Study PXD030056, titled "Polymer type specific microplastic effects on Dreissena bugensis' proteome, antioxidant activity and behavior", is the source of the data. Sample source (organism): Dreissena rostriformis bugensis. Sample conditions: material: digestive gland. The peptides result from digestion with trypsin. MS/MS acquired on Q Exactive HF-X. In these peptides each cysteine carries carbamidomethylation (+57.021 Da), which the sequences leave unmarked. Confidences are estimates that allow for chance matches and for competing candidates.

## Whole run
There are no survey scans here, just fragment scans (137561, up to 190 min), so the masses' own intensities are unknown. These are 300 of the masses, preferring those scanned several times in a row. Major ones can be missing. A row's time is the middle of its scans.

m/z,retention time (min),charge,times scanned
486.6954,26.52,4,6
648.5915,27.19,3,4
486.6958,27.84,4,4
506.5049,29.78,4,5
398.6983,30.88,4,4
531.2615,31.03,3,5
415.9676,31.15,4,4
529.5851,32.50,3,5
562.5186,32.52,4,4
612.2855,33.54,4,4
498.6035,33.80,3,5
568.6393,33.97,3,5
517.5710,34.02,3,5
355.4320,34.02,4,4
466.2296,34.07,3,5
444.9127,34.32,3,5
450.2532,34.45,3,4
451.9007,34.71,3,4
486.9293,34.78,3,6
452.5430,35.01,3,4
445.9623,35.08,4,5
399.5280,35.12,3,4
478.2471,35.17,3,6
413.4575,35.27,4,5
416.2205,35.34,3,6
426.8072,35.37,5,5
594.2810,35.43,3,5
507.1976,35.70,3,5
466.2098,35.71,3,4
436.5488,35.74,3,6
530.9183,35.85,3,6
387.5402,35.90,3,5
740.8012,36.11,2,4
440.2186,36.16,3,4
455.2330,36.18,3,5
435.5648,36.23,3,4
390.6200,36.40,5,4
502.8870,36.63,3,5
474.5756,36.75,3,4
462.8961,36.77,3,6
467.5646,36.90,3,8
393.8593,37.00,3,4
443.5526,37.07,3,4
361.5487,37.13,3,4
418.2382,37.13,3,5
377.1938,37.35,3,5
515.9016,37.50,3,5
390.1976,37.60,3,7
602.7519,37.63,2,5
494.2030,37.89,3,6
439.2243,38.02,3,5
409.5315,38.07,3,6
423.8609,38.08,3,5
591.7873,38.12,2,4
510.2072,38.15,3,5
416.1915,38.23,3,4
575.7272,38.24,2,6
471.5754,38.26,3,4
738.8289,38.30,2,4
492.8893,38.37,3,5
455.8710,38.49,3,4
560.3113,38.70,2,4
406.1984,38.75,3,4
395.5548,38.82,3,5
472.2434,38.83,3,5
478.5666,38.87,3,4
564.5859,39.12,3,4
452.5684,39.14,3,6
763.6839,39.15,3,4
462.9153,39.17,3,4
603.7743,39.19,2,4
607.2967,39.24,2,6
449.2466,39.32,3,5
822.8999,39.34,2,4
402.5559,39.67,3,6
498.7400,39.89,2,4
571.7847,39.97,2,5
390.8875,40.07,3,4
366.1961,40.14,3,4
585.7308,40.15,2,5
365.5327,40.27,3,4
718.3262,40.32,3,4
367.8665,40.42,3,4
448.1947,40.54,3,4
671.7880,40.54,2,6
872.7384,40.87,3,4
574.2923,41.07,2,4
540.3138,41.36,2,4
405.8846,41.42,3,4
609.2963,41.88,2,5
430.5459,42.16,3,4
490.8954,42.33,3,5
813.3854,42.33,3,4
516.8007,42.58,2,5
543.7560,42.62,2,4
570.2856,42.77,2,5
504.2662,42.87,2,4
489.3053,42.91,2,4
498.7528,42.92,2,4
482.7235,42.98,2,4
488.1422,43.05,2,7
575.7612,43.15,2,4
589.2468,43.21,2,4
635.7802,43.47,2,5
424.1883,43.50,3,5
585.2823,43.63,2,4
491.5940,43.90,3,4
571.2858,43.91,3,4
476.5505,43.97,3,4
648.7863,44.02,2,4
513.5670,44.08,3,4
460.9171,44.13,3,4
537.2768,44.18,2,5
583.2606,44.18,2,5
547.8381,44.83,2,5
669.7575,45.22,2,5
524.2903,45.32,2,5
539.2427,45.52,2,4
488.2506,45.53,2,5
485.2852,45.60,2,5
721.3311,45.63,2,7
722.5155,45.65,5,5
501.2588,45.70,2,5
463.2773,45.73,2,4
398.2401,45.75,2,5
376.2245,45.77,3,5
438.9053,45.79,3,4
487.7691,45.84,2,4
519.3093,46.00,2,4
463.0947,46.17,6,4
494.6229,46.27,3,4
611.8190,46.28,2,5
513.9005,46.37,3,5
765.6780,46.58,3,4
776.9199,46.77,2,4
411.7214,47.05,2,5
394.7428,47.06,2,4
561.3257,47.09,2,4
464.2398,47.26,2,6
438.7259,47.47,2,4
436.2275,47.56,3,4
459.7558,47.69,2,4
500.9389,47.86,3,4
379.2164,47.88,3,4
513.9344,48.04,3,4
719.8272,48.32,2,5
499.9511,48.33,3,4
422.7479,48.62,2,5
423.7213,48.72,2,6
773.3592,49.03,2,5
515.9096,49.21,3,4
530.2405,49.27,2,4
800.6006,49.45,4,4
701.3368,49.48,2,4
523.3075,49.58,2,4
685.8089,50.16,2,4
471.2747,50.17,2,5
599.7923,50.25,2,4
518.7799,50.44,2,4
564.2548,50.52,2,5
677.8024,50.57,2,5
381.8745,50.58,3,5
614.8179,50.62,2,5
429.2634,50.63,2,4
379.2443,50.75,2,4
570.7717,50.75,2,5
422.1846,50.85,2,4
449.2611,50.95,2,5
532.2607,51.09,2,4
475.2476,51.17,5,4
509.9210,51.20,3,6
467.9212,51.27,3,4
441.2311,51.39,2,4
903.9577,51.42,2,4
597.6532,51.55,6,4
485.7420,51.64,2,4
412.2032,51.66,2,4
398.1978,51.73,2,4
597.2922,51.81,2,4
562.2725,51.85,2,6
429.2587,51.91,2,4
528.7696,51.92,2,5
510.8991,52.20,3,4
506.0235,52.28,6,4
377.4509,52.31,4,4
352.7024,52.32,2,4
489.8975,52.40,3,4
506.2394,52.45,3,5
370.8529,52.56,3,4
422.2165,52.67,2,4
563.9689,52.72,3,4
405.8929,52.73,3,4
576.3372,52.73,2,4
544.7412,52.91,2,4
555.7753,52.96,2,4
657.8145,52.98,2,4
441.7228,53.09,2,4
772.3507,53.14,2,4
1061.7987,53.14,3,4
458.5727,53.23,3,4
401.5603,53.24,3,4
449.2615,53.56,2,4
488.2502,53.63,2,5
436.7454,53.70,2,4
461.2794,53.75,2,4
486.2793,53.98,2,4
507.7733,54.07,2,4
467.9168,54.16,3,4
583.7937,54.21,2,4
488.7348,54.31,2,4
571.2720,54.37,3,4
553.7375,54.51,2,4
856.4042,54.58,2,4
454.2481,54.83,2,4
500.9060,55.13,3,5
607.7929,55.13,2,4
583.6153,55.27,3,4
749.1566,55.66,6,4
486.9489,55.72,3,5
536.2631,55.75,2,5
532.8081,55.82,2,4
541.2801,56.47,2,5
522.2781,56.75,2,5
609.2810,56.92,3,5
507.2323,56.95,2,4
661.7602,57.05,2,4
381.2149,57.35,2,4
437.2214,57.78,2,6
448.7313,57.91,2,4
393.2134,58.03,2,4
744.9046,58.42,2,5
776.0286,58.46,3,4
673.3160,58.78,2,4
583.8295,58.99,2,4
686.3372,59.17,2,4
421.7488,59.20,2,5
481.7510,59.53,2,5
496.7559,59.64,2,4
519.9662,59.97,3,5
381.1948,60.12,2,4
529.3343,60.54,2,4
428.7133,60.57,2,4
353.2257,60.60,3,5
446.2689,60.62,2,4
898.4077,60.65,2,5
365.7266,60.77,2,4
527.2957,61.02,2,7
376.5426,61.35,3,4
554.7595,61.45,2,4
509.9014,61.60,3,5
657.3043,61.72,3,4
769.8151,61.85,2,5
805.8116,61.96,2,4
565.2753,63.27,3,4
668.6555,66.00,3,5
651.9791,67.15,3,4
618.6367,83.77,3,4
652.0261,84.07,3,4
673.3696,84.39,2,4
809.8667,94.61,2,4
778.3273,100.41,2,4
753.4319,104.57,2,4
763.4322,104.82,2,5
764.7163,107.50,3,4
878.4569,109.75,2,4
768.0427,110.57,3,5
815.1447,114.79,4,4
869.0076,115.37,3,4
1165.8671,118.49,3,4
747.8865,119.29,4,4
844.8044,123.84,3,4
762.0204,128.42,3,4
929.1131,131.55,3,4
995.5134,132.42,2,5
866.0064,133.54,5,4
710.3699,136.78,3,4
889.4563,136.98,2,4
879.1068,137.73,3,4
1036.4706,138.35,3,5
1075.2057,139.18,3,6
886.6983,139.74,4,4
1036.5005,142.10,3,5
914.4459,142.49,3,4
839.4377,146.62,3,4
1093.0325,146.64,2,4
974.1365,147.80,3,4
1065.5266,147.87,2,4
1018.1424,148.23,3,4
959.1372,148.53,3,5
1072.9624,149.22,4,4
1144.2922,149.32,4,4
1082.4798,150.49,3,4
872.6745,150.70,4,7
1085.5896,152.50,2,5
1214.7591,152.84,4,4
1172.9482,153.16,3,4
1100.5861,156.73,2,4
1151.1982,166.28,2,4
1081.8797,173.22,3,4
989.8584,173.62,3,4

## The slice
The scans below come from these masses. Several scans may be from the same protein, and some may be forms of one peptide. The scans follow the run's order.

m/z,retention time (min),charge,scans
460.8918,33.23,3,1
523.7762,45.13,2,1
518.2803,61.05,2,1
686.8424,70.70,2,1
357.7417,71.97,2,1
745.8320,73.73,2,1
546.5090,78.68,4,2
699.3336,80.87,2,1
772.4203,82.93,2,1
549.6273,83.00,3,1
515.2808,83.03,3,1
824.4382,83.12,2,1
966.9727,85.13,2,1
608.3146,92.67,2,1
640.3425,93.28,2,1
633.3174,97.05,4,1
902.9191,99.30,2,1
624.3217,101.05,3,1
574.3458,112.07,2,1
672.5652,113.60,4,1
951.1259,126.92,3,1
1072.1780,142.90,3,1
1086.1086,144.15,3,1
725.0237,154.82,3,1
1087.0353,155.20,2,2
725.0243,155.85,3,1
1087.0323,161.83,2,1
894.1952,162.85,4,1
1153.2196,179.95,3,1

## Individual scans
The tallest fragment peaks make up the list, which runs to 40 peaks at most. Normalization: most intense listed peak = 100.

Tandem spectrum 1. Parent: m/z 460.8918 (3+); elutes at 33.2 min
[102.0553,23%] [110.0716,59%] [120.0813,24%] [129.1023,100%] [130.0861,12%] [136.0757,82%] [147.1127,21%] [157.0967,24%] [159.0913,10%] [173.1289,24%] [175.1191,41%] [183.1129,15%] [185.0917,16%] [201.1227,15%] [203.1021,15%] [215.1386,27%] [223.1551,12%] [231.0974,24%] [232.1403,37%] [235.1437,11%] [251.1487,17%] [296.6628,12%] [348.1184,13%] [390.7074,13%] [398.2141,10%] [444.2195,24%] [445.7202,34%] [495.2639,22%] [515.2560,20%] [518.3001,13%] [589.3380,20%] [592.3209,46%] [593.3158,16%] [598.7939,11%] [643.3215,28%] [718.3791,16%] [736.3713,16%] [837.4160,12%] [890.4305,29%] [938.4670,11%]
Proposed sequence: SPWTEHKAPDGR
Estimated confidence: 99%
Peak assignments: 102.0553 -> Imm-E | 110.0716 -> Imm-H | 157.0967 -> a2+ | 159.0913 -> Imm-W | 175.1191 -> y1+ | 185.0917 -> b2+ | 232.1403 -> y2+ | 390.7074 -> y7++ | 444.2195 -> y4+ | 515.2560 -> y5+ | 598.7939 -> y10++
Likely interfering peptide: VTEITTGSPPHNK, charge 3, m/z 460.91; its peaks: 147.1127 -> y1+ | 201.1227 -> b2+ | 398.2141 -> y3+ | 495.2639 -> y4+ | 592.3209 -> y5+ | 736.3713 -> y7+ | 837.4160 -> y8+ | 938.4670 -> y9+

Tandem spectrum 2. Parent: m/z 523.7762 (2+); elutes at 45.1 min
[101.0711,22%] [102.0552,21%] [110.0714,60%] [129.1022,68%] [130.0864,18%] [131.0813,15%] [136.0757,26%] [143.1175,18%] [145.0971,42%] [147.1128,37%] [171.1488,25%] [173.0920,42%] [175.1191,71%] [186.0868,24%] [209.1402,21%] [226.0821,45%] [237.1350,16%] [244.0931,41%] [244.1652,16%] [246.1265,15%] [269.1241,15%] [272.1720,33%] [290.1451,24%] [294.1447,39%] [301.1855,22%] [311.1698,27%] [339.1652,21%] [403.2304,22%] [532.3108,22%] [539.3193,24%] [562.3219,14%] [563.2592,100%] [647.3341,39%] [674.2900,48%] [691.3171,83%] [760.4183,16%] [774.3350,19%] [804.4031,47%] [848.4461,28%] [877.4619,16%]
Proposed sequence: ANTLDTGNIK
Estimated confidence: 90%
Peak assignments: 129.1022 -> y1-H2O+ | 130.0864 -> y1-NH3+ | 147.1128 -> y1+ | 186.0868 -> b2+ | 269.1241 -> b3-H2O+ | 532.3108 -> y5+ | 647.3341 -> y6+ | 760.4183 -> y7+

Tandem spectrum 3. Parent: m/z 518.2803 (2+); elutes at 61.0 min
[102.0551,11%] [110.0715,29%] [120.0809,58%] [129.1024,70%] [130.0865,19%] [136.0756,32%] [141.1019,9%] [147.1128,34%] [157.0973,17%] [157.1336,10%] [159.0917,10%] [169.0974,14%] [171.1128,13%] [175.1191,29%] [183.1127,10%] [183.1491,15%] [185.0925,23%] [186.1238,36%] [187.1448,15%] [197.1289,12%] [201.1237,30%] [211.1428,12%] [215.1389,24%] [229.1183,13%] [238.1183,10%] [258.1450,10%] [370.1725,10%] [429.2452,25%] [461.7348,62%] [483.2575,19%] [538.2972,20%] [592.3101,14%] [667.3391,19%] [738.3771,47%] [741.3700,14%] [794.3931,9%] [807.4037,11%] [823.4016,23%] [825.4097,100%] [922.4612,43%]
Proposed sequence: IPSAETYVR
Estimated confidence: 90%
Peak assignments: 102.0551 -> Imm-E | 136.0756 -> Imm-Y | 175.1191 -> y1+ | 183.1491 -> a2+ | 211.1428 -> b2+ | 461.7348 -> y8++ | 538.2972 -> y4+ | 667.3391 -> y5+ | 738.3771 -> y6+ | 807.4037 -> y7-H2O+ | 825.4097 -> y7+ | 922.4612 -> y8+

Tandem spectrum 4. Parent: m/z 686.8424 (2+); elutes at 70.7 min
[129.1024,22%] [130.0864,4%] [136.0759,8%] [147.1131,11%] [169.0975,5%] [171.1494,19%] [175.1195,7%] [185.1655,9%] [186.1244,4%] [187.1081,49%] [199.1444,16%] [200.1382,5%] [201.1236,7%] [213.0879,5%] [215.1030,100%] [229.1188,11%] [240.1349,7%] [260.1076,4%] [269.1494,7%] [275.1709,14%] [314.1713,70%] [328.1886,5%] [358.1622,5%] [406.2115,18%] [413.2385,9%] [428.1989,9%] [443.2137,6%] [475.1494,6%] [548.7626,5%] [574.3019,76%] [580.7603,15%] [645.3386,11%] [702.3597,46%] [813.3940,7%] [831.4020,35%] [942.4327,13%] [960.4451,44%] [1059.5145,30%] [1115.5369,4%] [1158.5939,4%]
Proposed sequence: DVVVEEGAPAMGAK
Estimated confidence: 99%
Peak assignments: 129.1024 -> y1-H2O+ | 130.0864 -> y1-NH3+ | 147.1131 -> y1+ | 169.0975 -> internal-AP | 171.1494 -> internal-VV-CO | 187.1081 -> a2+ | 199.1444 -> internal-VV | 200.1382 -> y2-H2O+ | 201.1236 -> y2-NH3+ | 215.1030 -> b2+ | 229.1188 -> internal-VE | 240.1349 -> internal-APA | 260.1076 -> internal-AMG | 275.1709 -> y3+ | 314.1713 -> b3+ | 328.1886 -> internal-VVE | 358.1622 -> internal-VEE | 406.2115 -> y4+ | 413.2385 -> b4+ | 428.1989 -> internal-PAMGA | 574.3019 -> y6+ | 645.3386 -> y7+ | 702.3597 -> y8+ | 813.3940 -> y9-H2O+ | 831.4020 -> y9+ | 942.4327 -> y10-H2O+ | 960.4451 -> y10+ | 1059.5145 -> y11+

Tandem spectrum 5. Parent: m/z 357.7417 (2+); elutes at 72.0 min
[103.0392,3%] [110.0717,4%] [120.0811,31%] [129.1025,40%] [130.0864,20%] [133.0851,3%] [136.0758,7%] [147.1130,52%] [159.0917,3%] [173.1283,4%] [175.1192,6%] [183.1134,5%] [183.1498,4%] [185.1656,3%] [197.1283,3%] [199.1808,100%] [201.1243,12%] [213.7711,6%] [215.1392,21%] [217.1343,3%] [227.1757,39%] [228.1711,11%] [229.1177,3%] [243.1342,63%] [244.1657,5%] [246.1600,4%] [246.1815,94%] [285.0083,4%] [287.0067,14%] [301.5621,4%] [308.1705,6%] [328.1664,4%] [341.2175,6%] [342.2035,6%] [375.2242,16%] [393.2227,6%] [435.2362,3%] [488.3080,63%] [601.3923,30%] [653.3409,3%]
Proposed sequence: no reliable match

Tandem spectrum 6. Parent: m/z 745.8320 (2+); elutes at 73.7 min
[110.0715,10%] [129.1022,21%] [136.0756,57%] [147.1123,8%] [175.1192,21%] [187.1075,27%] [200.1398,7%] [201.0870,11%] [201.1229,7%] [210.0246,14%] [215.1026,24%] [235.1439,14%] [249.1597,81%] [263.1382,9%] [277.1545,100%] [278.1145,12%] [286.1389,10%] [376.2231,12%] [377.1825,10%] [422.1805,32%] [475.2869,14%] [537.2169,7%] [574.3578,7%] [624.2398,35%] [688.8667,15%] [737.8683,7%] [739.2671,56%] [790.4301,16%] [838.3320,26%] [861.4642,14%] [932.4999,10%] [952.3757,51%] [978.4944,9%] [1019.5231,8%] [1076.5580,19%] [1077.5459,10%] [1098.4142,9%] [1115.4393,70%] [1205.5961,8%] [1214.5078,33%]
Proposed sequence: LYVYNVDSDSCR
Estimated confidence: 99%
Peak assignments: 136.0756 -> Imm-Y | 175.1192 -> y1+ | 187.1075 -> internal-VD-CO | 215.1026 -> internal-VD | 235.1439 -> internal-YV-CO | 249.1597 -> a2+ | 263.1382 -> internal-YV | 277.1545 -> b2+ | 278.1145 -> internal-YN | 376.2231 -> b3+ | 377.1825 -> internal-VYN | 422.1805 -> y3+ | 624.2398 -> y5+ | 739.2671 -> y6+ | 838.3320 -> y7+ | 952.3757 -> y8+ | 1098.4142 -> y9-NH3+ | 1115.4393 -> y9+ | 1214.5078 -> y10+

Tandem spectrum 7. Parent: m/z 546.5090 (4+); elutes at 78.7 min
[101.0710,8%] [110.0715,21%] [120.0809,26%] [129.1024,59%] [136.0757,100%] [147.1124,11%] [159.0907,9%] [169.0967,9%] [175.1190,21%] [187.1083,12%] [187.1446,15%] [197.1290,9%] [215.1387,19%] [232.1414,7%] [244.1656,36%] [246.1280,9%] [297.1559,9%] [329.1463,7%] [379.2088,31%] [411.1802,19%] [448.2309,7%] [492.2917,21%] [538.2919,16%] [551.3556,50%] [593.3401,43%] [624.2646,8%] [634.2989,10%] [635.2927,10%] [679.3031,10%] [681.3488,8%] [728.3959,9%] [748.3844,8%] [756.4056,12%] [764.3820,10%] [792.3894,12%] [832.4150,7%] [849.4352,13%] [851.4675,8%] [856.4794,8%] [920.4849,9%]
Proposed sequence: CIHPDCGKPAQYYTLFGR
Estimated confidence: 90%
Peak assignments: 101.0710 -> Imm-Q | 110.0715 -> Imm-H | 120.0809 -> Imm-F | 136.0757 -> Imm-Y | 169.0967 -> internal-PA | 175.1190 -> y1+ | 187.1446 -> internal-TL-CO | 197.1290 -> internal-TL-H2O | 215.1387 -> internal-TL | 232.1414 -> y2+ | 246.1280 -> a2+ | 297.1559 -> internal-PAQ | 379.2088 -> y3+ | 411.1802 -> b3+ | 492.2917 -> y4+ | 593.3401 -> y5+ | 624.2646 -> b11-NH3++ | 756.4056 -> y6+

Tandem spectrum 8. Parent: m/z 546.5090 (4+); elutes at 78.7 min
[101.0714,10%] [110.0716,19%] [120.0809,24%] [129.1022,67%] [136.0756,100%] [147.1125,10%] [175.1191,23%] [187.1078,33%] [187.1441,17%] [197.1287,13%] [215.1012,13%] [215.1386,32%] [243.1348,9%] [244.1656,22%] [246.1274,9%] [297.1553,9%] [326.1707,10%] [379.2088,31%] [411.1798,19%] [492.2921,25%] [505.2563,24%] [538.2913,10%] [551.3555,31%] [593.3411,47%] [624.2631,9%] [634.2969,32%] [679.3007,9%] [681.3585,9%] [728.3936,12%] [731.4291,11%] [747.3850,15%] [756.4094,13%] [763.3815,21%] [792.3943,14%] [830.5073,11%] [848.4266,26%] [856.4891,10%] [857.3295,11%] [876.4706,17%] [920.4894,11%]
The same precursor as scan 7 and at about the same time. The peaks in common include that scan's b3+, y1+, y3+, y4+, y5+ and y6+.
Proposed sequence: CIHPDCGKPAQYYTLFGR
Estimated confidence: 90%
Peak assignments: 101.0714 -> Imm-Q | 110.0716 -> Imm-H | 120.0809 -> Imm-F | 136.0756 -> Imm-Y | 175.1191 -> y1+ | 246.1274 -> a2+ | 297.1553 -> internal-PAQ | 379.2088 -> y3+ | 411.1798 -> b3+ | 492.2921 -> y4+ | 593.3411 -> y5+ | 624.2631 -> b11-NH3++ | 756.4094 -> y6+

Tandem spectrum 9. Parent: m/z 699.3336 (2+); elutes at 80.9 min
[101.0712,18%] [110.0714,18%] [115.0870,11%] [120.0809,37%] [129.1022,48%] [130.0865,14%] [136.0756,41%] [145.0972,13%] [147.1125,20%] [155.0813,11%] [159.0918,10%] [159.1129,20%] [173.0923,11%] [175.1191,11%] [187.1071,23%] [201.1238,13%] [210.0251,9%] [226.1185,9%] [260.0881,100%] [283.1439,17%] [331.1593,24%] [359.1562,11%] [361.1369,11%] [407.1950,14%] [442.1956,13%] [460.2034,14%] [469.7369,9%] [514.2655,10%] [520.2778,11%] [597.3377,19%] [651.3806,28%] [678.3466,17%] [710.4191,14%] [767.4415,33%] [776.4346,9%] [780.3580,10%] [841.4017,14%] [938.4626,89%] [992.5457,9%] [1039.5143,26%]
Proposed sequence: SGDVTPYGTLMEK
Estimated confidence: 99%
Peak assignments: 129.1022 -> y1-H2O+ | 130.0865 -> y1-NH3+ | 136.0756 -> Imm-Y | 147.1125 -> y1+ | 201.1238 -> internal-VT | 260.0881 -> b3+ | 331.1593 -> y6-NH3++ | 359.1562 -> b4+ | 407.1950 -> y3+ | 442.1956 -> b5-H2O+ | 460.2034 -> b5+ | 469.7369 -> y8++ | 520.2778 -> y4+ | 678.3466 -> y6+ | 841.4017 -> y7+ | 938.4626 -> y8+ | 1039.5143 -> y9+

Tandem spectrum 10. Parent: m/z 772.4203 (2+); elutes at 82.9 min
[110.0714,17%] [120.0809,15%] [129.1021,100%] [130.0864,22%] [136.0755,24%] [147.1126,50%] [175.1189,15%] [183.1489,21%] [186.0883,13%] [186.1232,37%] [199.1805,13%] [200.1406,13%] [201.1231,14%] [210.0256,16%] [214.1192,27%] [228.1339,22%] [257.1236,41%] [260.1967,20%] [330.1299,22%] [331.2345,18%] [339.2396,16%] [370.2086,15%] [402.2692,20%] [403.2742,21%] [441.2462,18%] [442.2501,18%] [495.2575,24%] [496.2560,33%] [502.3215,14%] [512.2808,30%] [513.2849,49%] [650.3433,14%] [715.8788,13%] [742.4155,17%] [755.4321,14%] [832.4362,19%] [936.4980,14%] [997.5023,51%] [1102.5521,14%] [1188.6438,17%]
Proposed sequence: LNQDNDTLKELLK
Estimated confidence: 99%
Peak assignments: 129.1021 -> y1-H2O+ | 130.0864 -> y1-NH3+ | 147.1126 -> y1+ | 200.1406 -> a2+ | 228.1339 -> b2+ | 260.1967 -> y2+ | 502.3215 -> y4+ | 650.3433 -> y11-NH3++ | 715.8788 -> y12++ | 1188.6438 -> y10+

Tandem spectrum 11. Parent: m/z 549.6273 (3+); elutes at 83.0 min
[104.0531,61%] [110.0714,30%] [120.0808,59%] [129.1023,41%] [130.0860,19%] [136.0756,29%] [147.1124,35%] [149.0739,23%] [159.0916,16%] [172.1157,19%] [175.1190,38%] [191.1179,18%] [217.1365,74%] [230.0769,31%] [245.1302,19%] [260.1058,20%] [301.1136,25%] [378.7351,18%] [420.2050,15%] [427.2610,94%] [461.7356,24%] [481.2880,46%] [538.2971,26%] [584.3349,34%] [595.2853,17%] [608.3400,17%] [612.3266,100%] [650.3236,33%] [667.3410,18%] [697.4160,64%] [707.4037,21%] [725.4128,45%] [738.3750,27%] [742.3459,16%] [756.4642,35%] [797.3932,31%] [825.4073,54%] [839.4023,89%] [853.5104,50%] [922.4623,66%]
Compared with scan 3, the neutral mass is about 611.31 Da heavier. The peaks in common include scan 3's y1+, y4+, y5+, y6+, y7+, y8+ and y8++.
Proposed sequence: RPNLMIPSAETYVR
Estimated confidence: 99%
Peak assignments: 104.0531 -> Imm-M | 136.0756 -> Imm-Y | 175.1190 -> y1+ | 461.7356 -> y8++ | 481.2880 -> b4+ | 538.2971 -> y4+ | 584.3349 -> a5+ | 612.3266 -> b5+ | 667.3410 -> y5+ | 697.4160 -> a6+ | 707.4037 -> b6-H2O+ | 725.4128 -> b6+ | 738.3750 -> y6+ | 825.4073 -> y7+ | 922.4623 -> y8+

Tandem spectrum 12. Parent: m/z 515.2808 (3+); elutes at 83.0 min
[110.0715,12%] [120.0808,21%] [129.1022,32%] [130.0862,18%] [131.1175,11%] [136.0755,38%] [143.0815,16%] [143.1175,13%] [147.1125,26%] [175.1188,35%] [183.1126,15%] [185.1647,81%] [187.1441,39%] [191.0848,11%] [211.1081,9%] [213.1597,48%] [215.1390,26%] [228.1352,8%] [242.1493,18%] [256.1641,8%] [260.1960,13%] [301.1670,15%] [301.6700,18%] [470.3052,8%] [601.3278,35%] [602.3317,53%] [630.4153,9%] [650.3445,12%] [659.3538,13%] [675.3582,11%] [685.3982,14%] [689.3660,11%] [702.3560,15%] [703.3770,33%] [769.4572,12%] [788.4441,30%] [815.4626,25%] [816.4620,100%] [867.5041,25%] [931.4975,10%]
Same neutral mass as scan 10, at another charge and at about the same time. Recurring here: scan 10's b2+, y1+ and y2+.
Proposed sequence: LNQDNDTLKELLK
Estimated confidence: 90%
Peak assignments: 129.1022 -> y1-H2O+ | 130.0862 -> y1-NH3+ | 147.1125 -> y1+ | 187.1441 -> y3++ | 211.1081 -> b2-NH3+ | 228.1352 -> b2+ | 260.1960 -> y2+ | 630.4153 -> y5+ | 650.3445 -> y11-NH3++

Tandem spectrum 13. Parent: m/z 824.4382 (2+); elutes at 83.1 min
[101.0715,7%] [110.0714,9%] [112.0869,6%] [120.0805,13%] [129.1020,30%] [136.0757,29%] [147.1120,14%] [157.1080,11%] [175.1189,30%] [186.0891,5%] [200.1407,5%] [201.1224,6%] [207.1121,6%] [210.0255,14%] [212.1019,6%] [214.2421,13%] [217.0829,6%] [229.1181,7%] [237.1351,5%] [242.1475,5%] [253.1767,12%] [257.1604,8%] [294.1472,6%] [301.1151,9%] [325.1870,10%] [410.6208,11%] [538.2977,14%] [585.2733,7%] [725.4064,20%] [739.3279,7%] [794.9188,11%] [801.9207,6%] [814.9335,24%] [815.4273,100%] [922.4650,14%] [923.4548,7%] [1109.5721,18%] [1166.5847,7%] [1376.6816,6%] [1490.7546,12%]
Proposed sequence: RPNLMIPSAETYVR at M+1
Estimated confidence: 90%
Peak assignments: 112.0869 -> Imm-R-NH3 | 136.0757 -> Imm-Y | 157.1080 -> y1-H2O+ | 175.1189 -> y1+ | 212.1019 -> internal-PN | 237.1351 -> b2-NH3+ | 257.1604 -> y2-NH3+ | 325.1870 -> internal-PNL | 538.2977 -> y4+ | 725.4064 -> b6+ | 814.9335 -> p-H2O++ | 815.4273 -> p-NH3++ | 922.4650 -> y8+ | 1109.5721 -> b10+ | 1166.5847 -> y10+ | 1376.6816 -> y12-NH3+ | 1490.7546 -> y13+

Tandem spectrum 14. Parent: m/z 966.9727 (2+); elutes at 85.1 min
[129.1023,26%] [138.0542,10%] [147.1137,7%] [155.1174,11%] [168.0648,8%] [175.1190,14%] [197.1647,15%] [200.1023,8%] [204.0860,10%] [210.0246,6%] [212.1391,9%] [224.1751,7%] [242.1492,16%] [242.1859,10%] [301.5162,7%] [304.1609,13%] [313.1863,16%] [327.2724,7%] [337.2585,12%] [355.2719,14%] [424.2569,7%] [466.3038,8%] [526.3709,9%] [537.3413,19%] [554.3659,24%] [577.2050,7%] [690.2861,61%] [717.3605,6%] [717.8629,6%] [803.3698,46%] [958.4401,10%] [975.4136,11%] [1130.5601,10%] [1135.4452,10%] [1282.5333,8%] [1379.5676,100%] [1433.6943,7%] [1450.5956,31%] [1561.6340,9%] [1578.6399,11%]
Proposed sequence: KLIQAPFCGDIPCEER
Estimated confidence: 99%
Peak assignments: 175.1190 -> y1+ | 200.1023 -> internal-QA | 224.1751 -> b2-H2O+ | 242.1492 -> internal-IQ | 242.1859 -> b2+ | 304.1609 -> y2+ | 313.1863 -> internal-IQA | 327.2724 -> a3+ | 337.2585 -> b3-H2O+ | 355.2719 -> b3+ | 466.3038 -> b4-NH3+ | 526.3709 -> a5+ | 537.3413 -> b5-NH3+ | 554.3659 -> b5+ | 577.2050 -> internal-PFCGD | 690.2861 -> y5+ | 803.3698 -> y6+ | 958.4401 -> p-NH3++ | 975.4136 -> y8+ | 1130.5601 -> b10+ | 1135.4452 -> y9+ | 1282.5333 -> y10+ | 1379.5676 -> y11+ | 1450.5956 -> y12+ | 1561.6340 -> y13-NH3+ | 1578.6399 -> y13+

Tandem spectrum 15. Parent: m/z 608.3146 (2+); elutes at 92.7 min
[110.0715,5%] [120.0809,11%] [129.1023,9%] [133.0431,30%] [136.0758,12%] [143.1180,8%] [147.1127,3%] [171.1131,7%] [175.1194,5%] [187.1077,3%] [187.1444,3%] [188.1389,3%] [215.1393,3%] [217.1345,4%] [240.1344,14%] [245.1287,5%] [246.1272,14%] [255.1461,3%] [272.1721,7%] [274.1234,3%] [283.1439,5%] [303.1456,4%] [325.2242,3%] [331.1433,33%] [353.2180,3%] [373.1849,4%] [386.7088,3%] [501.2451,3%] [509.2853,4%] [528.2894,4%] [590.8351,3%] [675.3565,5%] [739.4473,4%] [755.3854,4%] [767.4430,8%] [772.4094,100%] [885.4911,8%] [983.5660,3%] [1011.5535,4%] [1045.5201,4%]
Proposed sequence: GLCIPFQQPR
Estimated confidence: 90%
Peak assignments: 120.0809 -> Imm-F | 133.0431 -> Imm-C(cam) | 143.1180 -> a2+ | 171.1131 -> b2+ | 175.1194 -> y1+ | 217.1345 -> internal-PF-CO | 245.1287 -> internal-PF | 246.1272 -> internal-LC-CO | 255.1461 -> y2-NH3+ | 272.1721 -> y2+ | 274.1234 -> internal-LC | 303.1456 -> a3+ | 331.1433 -> b3+ | 373.1849 -> internal-PFQ | 386.7088 -> y6++ | 501.2451 -> internal-PFQQ | 528.2894 -> y4+ | 675.3565 -> y5+ | 755.3854 -> y6-NH3+ | 772.4094 -> y6+ | 885.4911 -> y7+ | 1045.5201 -> y8+

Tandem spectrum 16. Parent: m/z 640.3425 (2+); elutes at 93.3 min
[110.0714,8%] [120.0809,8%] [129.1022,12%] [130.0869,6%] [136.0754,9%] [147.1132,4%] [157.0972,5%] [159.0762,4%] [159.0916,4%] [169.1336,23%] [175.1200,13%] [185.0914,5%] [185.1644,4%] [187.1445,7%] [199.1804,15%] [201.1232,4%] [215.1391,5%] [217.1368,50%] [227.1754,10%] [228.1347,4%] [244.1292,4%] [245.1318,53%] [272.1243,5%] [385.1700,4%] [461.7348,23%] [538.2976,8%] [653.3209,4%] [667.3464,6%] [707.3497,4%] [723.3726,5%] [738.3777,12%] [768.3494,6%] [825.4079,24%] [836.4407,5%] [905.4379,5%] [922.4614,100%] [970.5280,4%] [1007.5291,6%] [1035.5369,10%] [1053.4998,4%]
Relative to scan 3, this peptide measures about 244.12 Da heavier. Shared peaks include that scan's y1+, y4+, y5+, y6+, y7+, y8+ and y8++.
Proposed sequence: LMIPSAETYVR
Estimated confidence: 99%
Peak assignments: 136.0754 -> Imm-Y | 157.0972 -> internal-PS-CO | 159.0762 -> internal-SA | 175.1200 -> y1+ | 185.0914 -> internal-PS | 217.1368 -> a2+ | 245.1318 -> b2+ | 385.1700 -> internal-PSAE | 461.7348 -> y8++ | 538.2976 -> y4+ | 667.3464 -> y5+ | 738.3777 -> y6+ | 825.4079 -> y7+ | 905.4379 -> y8-NH3+ | 922.4614 -> y8+ | 1035.5369 -> y9+

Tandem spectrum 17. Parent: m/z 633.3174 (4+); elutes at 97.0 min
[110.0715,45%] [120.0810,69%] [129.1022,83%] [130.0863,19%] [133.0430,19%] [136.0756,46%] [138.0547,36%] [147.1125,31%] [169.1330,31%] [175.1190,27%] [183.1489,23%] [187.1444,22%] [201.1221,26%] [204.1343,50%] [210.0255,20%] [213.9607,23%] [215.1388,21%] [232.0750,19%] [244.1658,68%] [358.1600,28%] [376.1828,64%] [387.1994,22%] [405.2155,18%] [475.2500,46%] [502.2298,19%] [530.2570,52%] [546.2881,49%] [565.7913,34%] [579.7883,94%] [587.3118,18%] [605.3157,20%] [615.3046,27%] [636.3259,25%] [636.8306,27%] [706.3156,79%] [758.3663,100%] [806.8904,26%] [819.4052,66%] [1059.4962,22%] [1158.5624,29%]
Proposed sequence: unidentified

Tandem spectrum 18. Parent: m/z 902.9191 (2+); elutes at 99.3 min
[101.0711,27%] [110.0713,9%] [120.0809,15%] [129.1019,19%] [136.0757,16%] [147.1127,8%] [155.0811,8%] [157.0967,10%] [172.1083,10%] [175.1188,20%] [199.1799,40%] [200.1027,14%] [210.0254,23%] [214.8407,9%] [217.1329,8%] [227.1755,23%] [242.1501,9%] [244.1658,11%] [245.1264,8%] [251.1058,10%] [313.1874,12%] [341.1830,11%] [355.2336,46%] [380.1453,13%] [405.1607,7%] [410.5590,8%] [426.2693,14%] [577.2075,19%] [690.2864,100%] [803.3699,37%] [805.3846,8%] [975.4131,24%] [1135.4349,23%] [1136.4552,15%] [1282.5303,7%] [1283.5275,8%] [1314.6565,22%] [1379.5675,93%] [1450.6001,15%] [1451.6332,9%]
Against scan 14, the neutral mass is about 128.11 Da lighter. The peaks in common include scan 14's y1+, y5+, y6+, y8+, y9+, y10+, y11+ and y12+. Moved by the same mass: scan 14's b5+ to 426.2693 (b4+ here).
Proposed sequence: LIQAPFCGDIPCEER
Estimated confidence: 99%
Peak assignments: 101.0711 -> Imm-Q | 120.0809 -> Imm-F | 172.1083 -> internal-QA-CO | 175.1188 -> y1+ | 199.1799 -> a2+ | 200.1027 -> internal-QA | 217.1329 -> internal-PF-CO | 227.1755 -> b2+ | 242.1501 -> internal-IQ | 245.1264 -> internal-PF | 313.1874 -> internal-IQA | 355.2336 -> b3+ | 405.1607 -> internal-PFC | 426.2693 -> b4+ | 577.2075 -> internal-PFCGD | 690.2864 -> y5+ | 803.3699 -> y6+ | 975.4131 -> y8+ | 1135.4349 -> y9+ | 1282.5303 -> y10+ | 1283.5275 -> y10+ iso1 | 1379.5675 -> y11+ | 1450.6001 -> y12+

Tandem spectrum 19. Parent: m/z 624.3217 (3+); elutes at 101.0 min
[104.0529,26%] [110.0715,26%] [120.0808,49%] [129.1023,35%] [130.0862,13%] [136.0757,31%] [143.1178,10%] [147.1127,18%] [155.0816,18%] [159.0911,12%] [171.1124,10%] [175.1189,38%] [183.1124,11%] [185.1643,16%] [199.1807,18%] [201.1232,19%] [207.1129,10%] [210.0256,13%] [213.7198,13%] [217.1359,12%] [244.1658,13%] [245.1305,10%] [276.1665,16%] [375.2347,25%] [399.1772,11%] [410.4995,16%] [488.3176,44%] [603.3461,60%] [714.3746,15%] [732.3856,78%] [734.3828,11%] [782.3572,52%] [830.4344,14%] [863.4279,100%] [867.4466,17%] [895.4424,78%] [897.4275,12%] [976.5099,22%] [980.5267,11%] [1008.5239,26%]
Proposed sequence: no confident match

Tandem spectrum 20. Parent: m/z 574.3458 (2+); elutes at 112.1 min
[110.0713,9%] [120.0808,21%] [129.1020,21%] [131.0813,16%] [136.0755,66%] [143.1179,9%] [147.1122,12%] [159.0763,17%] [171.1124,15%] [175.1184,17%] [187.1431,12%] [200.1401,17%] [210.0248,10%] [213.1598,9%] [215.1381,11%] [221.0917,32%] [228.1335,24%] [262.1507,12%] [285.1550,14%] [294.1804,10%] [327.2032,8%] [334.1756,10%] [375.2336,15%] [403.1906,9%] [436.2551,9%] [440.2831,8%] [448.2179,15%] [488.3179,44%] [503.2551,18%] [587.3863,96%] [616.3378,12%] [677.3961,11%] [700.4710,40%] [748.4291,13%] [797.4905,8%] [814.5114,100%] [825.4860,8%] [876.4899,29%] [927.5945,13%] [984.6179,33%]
Proposed sequence: YGINIVLISR
Estimated confidence: 99%
Peak assignments: 136.0755 -> Imm-Y | 143.1179 -> internal-GI-CO | 171.1124 -> internal-GI | 175.1184 -> y1+ | 200.1401 -> internal-IN-CO | 213.1598 -> internal-IV | 221.0917 -> b2+ | 228.1335 -> internal-IN | 262.1507 -> y2+ | 285.1550 -> internal-GIN | 327.2032 -> internal-NIV | 334.1756 -> b3+ | 375.2336 -> y3+ | 440.2831 -> internal-INIV | 448.2179 -> b4+ | 488.3179 -> y4+ | 587.3863 -> y5+ | 700.4710 -> y6+ | 797.4905 -> y7-NH3+ | 814.5114 -> y7+ | 927.5945 -> y8+ | 984.6179 -> y9+

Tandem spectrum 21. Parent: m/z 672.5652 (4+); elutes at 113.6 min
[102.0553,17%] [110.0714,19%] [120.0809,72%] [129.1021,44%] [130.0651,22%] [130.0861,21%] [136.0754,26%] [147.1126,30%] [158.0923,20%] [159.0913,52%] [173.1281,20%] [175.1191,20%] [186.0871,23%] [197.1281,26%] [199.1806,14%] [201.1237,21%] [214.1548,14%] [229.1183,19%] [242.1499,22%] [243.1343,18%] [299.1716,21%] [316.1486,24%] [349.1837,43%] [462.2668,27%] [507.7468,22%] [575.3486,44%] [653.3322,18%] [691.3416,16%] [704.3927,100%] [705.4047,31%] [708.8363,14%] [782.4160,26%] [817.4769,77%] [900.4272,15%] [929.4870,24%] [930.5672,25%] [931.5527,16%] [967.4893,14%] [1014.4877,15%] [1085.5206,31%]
Proposed sequence: no reliable match
Seems to contain ions of: NAIKGAGTDEGALIEILSSR, charge 3, m/z 672.36; its peaks: 175.1191 -> y1+ | 186.0871 -> b2+ | 299.1716 -> b3+ | 349.1837 -> y3+ | 462.2668 -> y4+ | 575.3486 -> y5+ | 704.3927 -> y6+ | 817.4769 -> y7+ | 930.5672 -> y8+ | 1014.4877 -> b11+ | 1085.5206 -> b12+

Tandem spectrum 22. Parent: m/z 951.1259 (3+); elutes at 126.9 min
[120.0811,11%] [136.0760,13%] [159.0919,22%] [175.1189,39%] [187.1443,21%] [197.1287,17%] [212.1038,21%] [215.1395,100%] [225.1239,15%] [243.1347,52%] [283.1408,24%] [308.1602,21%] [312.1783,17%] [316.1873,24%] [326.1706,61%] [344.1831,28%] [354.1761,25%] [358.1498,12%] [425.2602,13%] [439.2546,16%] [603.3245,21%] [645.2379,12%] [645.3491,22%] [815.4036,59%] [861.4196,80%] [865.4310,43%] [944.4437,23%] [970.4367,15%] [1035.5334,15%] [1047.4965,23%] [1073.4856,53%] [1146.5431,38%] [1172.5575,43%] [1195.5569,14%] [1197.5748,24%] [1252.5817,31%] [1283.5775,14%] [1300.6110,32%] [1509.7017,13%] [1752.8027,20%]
Proposed sequence: EITITPNAAWGGEGSLGCGIGYGYLHR at M+2
Estimated confidence: 95%
Peak assignments: 136.0760 -> Imm-Y | 159.0919 -> Imm-W | 175.1189 -> y1+ | 212.1038 -> internal-PN | 215.1395 -> a2+ | 225.1239 -> b2-H2O+ | 243.1347 -> b2+ | 283.1408 -> internal-PNA | 312.1783 -> y2+ | 316.1873 -> a3+ | 326.1706 -> b3-H2O+ | 344.1831 -> b3+ | 354.1761 -> internal-PNAA | 425.2602 -> y3+ | 439.2546 -> b4-H2O+ | 645.3491 -> y5+ | 865.4310 -> y7+ | 944.4437 -> p-H2O+++ | 1035.5334 -> y9+ | 1146.5431 -> y22++ | 1195.5569 -> y10+ | 1252.5817 -> y11+ | 1509.7017 -> y14+ | 1752.8027 -> y17+

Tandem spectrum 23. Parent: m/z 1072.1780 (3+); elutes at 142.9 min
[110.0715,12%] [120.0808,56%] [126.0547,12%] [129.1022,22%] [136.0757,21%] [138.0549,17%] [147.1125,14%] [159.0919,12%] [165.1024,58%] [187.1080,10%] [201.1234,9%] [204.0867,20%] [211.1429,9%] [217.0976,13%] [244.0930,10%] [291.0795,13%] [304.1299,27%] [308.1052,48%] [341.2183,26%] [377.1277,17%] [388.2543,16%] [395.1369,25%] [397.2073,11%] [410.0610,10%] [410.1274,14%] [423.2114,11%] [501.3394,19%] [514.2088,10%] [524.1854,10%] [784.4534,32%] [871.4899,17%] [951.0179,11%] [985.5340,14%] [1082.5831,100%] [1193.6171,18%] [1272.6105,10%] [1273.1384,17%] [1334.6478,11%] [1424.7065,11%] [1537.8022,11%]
Proposed sequence: FCSFEGANENVWHVLDVQPNSPADLAGLK
Estimated confidence: 90%
Peak assignments: 110.0715 -> Imm-H | 120.0808 -> Imm-F | 129.1022 -> y1-H2O+ | 147.1125 -> y1+ | 159.0919 -> Imm-W | 244.0930 -> internal-NE | 308.1052 -> b2+ | 377.1277 -> b3-H2O+ | 388.2543 -> y4+ | 395.1369 -> b3+ | 397.2073 -> internal-PADL | 423.2114 -> internal-VWH | 501.3394 -> y5+ | 784.4534 -> y8+ | 871.4899 -> y9+ | 985.5340 -> y10+ | 1082.5831 -> y11+ | 1193.6171 -> y12-NH3+

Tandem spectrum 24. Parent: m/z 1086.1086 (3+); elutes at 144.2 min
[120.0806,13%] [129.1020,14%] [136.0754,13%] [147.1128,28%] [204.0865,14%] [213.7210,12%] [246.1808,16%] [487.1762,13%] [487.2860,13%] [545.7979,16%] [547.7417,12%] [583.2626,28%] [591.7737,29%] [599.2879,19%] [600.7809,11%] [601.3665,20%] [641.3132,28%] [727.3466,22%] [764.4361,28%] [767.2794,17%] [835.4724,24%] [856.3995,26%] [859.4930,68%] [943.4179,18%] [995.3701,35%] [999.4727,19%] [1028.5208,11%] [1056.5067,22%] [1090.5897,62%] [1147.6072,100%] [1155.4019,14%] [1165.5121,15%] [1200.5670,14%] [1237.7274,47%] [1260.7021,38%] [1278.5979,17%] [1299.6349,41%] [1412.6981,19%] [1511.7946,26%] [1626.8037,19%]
Proposed sequence: CTGYRPIMDALLTFSDEECPMGDQCCK at M+2
Estimated confidence: 90%
Peak assignments: 120.0806 -> Imm-F | 129.1020 -> y1-H2O+ | 136.0754 -> Imm-Y | 147.1128 -> y1+ | 547.7417 -> b9++ | 583.2626 -> b10++ | 767.2794 -> y6+ | 995.3701 -> y8+ | 1155.4019 -> y9+ | 1165.5121 -> b10+ | 1278.5979 -> b11+

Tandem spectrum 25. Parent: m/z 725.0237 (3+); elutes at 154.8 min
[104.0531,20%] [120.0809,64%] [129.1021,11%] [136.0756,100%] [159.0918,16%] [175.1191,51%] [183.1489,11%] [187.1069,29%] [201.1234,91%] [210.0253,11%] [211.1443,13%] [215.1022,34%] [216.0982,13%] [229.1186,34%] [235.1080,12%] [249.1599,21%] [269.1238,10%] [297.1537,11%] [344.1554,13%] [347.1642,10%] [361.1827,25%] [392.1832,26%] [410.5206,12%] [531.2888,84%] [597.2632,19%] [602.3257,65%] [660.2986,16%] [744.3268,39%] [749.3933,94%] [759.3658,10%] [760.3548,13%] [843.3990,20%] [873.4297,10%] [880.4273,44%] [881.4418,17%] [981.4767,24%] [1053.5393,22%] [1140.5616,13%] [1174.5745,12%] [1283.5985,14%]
Proposed sequence: DLYANTVLSGGTTMFAGIADR
Estimated confidence: 75%
Peak assignments: 104.0531 -> Imm-M | 120.0809 -> Imm-F | 136.0756 -> Imm-Y | 175.1191 -> y1+ | 201.1234 -> a2+ | 216.0982 -> internal-NT | 229.1186 -> b2+ | 235.1080 -> internal-YA | 344.1554 -> y3-NH3+ | 361.1827 -> y3+ | 392.1832 -> b3+ | 531.2888 -> y5+ | 602.3257 -> y6+ | 660.2986 -> b6-H2O+ | 749.3933 -> y7+ | 759.3658 -> b7-H2O+ | 760.3548 -> b7-NH3+ | 873.4297 -> b8-NH3+ | 880.4273 -> y8+ | 981.4767 -> y9+ | 1174.5745 -> b12-H2O+ | 1283.5985 -> y13+

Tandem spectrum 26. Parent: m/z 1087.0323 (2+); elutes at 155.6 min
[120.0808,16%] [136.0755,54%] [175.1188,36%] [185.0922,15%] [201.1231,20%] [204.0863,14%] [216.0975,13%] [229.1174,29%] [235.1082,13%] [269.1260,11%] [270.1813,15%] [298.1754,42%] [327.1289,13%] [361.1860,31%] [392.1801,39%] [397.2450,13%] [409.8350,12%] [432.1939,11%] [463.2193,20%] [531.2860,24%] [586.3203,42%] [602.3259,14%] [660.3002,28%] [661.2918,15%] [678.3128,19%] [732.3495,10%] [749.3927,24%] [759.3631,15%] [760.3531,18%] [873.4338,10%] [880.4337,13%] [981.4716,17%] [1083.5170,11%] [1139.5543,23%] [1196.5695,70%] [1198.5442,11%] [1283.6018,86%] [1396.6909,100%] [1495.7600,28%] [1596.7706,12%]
Proposed sequence: DLYANTVLSGGTTMFAGIADR
Estimated confidence: 75%
Peak assignments: 120.0808 -> Imm-F | 136.0755 -> Imm-Y | 175.1188 -> y1+ | 201.1231 -> a2+ | 216.0975 -> internal-NT | 229.1174 -> b2+ | 235.1082 -> internal-YA | 361.1860 -> y3+ | 392.1801 -> b3+ | 463.2193 -> b4+ | 531.2860 -> y5+ | 602.3259 -> y6+ | 660.3002 -> b6-H2O+ | 661.2918 -> b6-NH3+ | 678.3128 -> b6+ | 749.3927 -> y7+ | 759.3631 -> b7-H2O+ | 760.3531 -> b7-NH3+ | 873.4338 -> b8-NH3+ | 880.4337 -> y8+ | 981.4716 -> y9+ | 1139.5543 -> y11+ | 1196.5695 -> y12+ | 1283.6018 -> y13+ | 1396.6909 -> y14+ | 1495.7600 -> y15+

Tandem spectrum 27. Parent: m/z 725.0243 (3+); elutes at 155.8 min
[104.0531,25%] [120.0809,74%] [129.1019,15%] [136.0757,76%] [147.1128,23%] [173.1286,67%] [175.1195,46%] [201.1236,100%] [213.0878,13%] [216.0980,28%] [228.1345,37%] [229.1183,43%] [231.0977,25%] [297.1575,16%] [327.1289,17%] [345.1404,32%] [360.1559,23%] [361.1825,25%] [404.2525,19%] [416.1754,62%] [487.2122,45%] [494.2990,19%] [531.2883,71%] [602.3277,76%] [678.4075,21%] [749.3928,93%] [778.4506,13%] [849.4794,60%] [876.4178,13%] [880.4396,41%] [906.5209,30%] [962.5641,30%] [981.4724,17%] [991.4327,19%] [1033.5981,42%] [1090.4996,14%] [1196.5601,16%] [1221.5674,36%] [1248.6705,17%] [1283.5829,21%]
Proposed sequence: DLYANTVLSGGTTMFAGIADR
Estimated confidence: 75%
Peak assignments: 104.0531 -> Imm-M | 120.0809 -> Imm-F | 136.0757 -> Imm-Y | 175.1195 -> y1+ | 201.1236 -> a2+ | 216.0980 -> internal-NT | 229.1183 -> b2+ | 361.1825 -> y3+ | 531.2883 -> y5+ | 602.3277 -> y6+ | 749.3928 -> y7+ | 880.4396 -> y8+ | 981.4724 -> y9+ | 1196.5601 -> y12+ | 1283.5829 -> y13+

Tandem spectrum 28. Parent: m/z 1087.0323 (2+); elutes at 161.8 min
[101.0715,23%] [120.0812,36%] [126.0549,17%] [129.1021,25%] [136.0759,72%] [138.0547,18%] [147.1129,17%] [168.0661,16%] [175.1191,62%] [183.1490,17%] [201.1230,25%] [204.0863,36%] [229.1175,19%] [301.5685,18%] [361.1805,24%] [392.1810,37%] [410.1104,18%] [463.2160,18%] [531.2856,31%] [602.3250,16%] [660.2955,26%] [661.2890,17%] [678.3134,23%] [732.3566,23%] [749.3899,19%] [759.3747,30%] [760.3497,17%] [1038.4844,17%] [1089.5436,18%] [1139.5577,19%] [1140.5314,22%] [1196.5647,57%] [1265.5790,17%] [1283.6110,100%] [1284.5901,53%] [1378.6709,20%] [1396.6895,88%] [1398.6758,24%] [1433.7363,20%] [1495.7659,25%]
Proposed sequence: DLYANTVLSGGTTMFAGIADR
Estimated confidence: 75%
Peak assignments: 120.0812 -> Imm-F | 136.0759 -> Imm-Y | 175.1191 -> y1+ | 201.1230 -> a2+ | 229.1175 -> b2+ | 361.1805 -> y3+ | 392.1810 -> b3+ | 463.2160 -> b4+ | 531.2856 -> y5+ | 602.3250 -> y6+ | 660.2955 -> b6-H2O+ | 661.2890 -> b6-NH3+ | 678.3134 -> b6+ | 732.3566 -> y7-NH3+ | 749.3899 -> y7+ | 759.3747 -> b7-H2O+ | 760.3497 -> b7-NH3+ | 1139.5577 -> y11+ | 1196.5647 -> y12+ | 1265.5790 -> y13-H2O+ | 1283.6110 -> y13+ | 1378.6709 -> y14-H2O+ | 1396.6895 -> y14+ | 1495.7659 -> y15+

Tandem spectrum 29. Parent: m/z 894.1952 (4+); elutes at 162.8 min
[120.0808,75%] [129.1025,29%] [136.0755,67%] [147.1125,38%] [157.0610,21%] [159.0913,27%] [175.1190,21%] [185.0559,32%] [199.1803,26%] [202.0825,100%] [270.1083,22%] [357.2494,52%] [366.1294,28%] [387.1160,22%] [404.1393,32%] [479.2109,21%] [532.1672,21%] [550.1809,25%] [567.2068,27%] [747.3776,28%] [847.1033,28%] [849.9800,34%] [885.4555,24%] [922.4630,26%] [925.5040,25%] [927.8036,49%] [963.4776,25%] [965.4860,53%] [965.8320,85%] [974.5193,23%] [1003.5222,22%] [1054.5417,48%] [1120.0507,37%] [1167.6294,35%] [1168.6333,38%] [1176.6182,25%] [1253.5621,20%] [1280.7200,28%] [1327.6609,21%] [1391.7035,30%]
Proposed sequence: SNSDYIIGADSVLHESEDLFTLIESHESKPLK
Estimated confidence: 90%
Peak assignments: 120.0808 -> Imm-F | 129.1025 -> y1-H2O+ | 136.0755 -> Imm-Y | 147.1125 -> y1+ | 185.0559 -> b2-NH3+ | 202.0825 -> b2+ | 357.2494 -> y3+ | 366.1294 -> internal-SDY | 387.1160 -> b4-NH3+ | 404.1393 -> b4+ | 479.2109 -> internal-SDYI | 550.1809 -> b5-NH3+ | 567.2068 -> b5+ | 925.5040 -> y8+ | 927.8036 -> y25+++ | 965.4860 -> y26+++ | 1054.5417 -> y9+ | 1120.0507 -> y19++ | 1167.6294 -> y10+ | 1168.6333 -> y10+ iso1 | 1176.6182 -> y20++ | 1280.7200 -> y11+

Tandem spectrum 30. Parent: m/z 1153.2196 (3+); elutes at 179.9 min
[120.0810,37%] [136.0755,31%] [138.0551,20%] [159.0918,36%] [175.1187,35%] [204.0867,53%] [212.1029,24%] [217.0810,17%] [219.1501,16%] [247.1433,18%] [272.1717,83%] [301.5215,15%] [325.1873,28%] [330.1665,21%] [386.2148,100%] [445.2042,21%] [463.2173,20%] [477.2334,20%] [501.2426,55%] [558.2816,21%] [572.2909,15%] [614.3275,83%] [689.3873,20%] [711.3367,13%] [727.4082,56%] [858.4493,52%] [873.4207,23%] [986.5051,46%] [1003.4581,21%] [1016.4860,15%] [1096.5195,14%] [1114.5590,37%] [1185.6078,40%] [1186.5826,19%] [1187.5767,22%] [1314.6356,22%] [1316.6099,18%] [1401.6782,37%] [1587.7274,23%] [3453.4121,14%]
Proposed sequence: VFSEILDSMPNLTYGTTWSEAQQMLLDNPR at M+1
Estimated confidence: 95%
Other possibilities: VFSEILDSMPN(+0.98)LTYGTTWSEAQQMLLDNPR - 5%
Deamidation and a 13C precursor both add about 1 Da.
Peak assignments for the first candidate: 120.0810 -> Imm-F | 136.0755 -> Imm-Y | 159.0918 -> Imm-W | 175.1187 -> y1+ | 212.1029 -> internal-PN | 217.0810 -> internal-SE | 219.1501 -> a2+ | 247.1433 -> b2+ | 272.1717 -> y2+ | 325.1873 -> internal-PNL | 330.1665 -> internal-SEI | 386.2148 -> y3+ | 445.2042 -> b4-H2O+ | 463.2173 -> b4+ | 477.2334 -> internal-FSEI | 501.2426 -> y4+ | 614.3275 -> y5+ | 689.3873 -> b6+ | 727.4082 -> y6+ | 858.4493 -> y7+ | 986.5051 -> y8+ | 1114.5590 -> y9+ | 1185.6078 -> y10+ | 1314.6356 -> y11+ | 1401.6782 -> y12+

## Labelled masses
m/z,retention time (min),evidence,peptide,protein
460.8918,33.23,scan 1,SPWTEHKAPDGR,Pre-mRNA-processing factor 40 homolog B (A0A9D4CBB7)
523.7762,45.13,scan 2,ANTLDTGNIK,Pre-mRNA-processing factor 40 homolog B (A0A9D4CBB7)
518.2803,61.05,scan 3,IPSAETYVR,Uncharacterized protein (A0A9D4MLB5)
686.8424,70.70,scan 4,DVVVEEGAPAMGAK,proline--tRNA ligase (A0A9D4LEA6)
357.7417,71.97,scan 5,unknown,-
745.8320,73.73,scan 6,LYVYNVDSDSCR,PDZ GRASP-type domain-containing protein (A0A9D4DJ82)
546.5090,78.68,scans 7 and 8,CIHPDCGKPAQYYTLFGR,proline--tRNA ligase (A0A9D4LEA6)
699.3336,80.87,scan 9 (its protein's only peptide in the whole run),SGDVTPYGTLMEK,FAD-binding PCMH-type domain-containing protein (A0A9D4QRX2) (rests on one peptide)
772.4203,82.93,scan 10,LNQDNDTLKELLK,PDZ GRASP-type domain-containing protein (A0A9D4DJ82)
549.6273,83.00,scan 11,RPNLMIPSAETYVR,Uncharacterized protein (A0A9D4MLB5)
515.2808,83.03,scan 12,LNQDNDTLKELLK,PDZ GRASP-type domain-containing protein (A0A9D4DJ82)
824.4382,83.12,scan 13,RPNLMIPSAETYVR at M+1,Uncharacterized protein (A0A9D4MLB5)
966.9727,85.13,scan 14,KLIQAPFCGDIPCEER,proline--tRNA ligase (A0A9D4LEA6)
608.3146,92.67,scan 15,GLCIPFQQPR,proline--tRNA ligase (A0A9D4LEA6)
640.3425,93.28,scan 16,LMIPSAETYVR,Uncharacterized protein (A0A9D4MLB5)
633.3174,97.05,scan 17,unknown,-
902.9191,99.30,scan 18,LIQAPFCGDIPCEER,proline--tRNA ligase (A0A9D4LEA6)
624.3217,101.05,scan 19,unknown,-
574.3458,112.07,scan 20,YGINIVLISR,Uncharacterized protein (A0A9D4MLB5)
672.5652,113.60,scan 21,unknown,-
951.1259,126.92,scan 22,EITITPNAAWGGEGSLGCGIGYGYLHR at M+2,PDZ GRASP-type domain-containing protein (A0A9D4DJ82)
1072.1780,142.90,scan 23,FCSFEGANENVWHVLDVQPNSPADLAGLK,PDZ GRASP-type domain-containing protein (A0A9D4DJ82)
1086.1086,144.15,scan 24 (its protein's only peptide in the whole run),CTGYRPIMDALLTFSDEECPMGDQCCK at M+2,FAD-binding PCMH-type domain-containing protein (A0A9D4QRX2) (rests on one peptide)
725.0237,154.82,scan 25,DLYANTVLSGGTTMFAGIADR (uncertain),-
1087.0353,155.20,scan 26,DLYANTVLSGGTTMFAGIADR (uncertain),-
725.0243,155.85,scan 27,DLYANTVLSGGTTMFAGIADR (uncertain),-
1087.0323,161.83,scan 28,DLYANTVLSGGTTMFAGIADR (uncertain),-
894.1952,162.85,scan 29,SNSDYIIGADSVLHESEDLFTLIESHESKPLK,PDZ GRASP-type domain-containing protein (A0A9D4DJ82)
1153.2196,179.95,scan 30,VFSEILDSMPNLTYGTTWSEAQQMLLDNPR at M+1,Pre-mRNA-processing factor 40 homolog B (A0A9D4CBB7)

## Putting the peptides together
- Scans 1, 2 and 30: 3 peptides of Pre-mRNA-processing factor 40 homolog B (DPMN_063270, A0A9D4CBB7, Dreissena polymorpha). These scans cover residues 36-47, 340-369 and 516-525 of its 721 residues.
- Scans 3, 11, 13, 16 and 20: 4 peptides of Uncharacterized protein (DPMN_001399, A0A9D4MLB5, Dreissena polymorpha). These scans cover residues 82-91 and 254-267 of its 321 residues.
- Scans 4, 7, 8, 14, 15 and 18: 5 peptides of proline--tRNA ligase (DPMN_099582, A0A9D4LEA6, Dreissena polymorpha). These scans cover residues 118-133, 141-164 and 172-189 of its 191 residues.
- Scans 6, 10, 12, 22, 23 and 29: 5 peptides of PDZ GRASP-type domain-containing protein (DPMN_184804, A0A9D4DJ82, Dreissena polymorpha). These scans cover residues 48-60 and 102-201 of its 442 residues.
- Scans 9 and 24: 2 peptides of FAD-binding PCMH-type domain-containing protein (DPMN_114627, A0A9D4QRX2, Dreissena polymorpha). These scans cover residues 64-90 and 835-847 of its 1199 residues.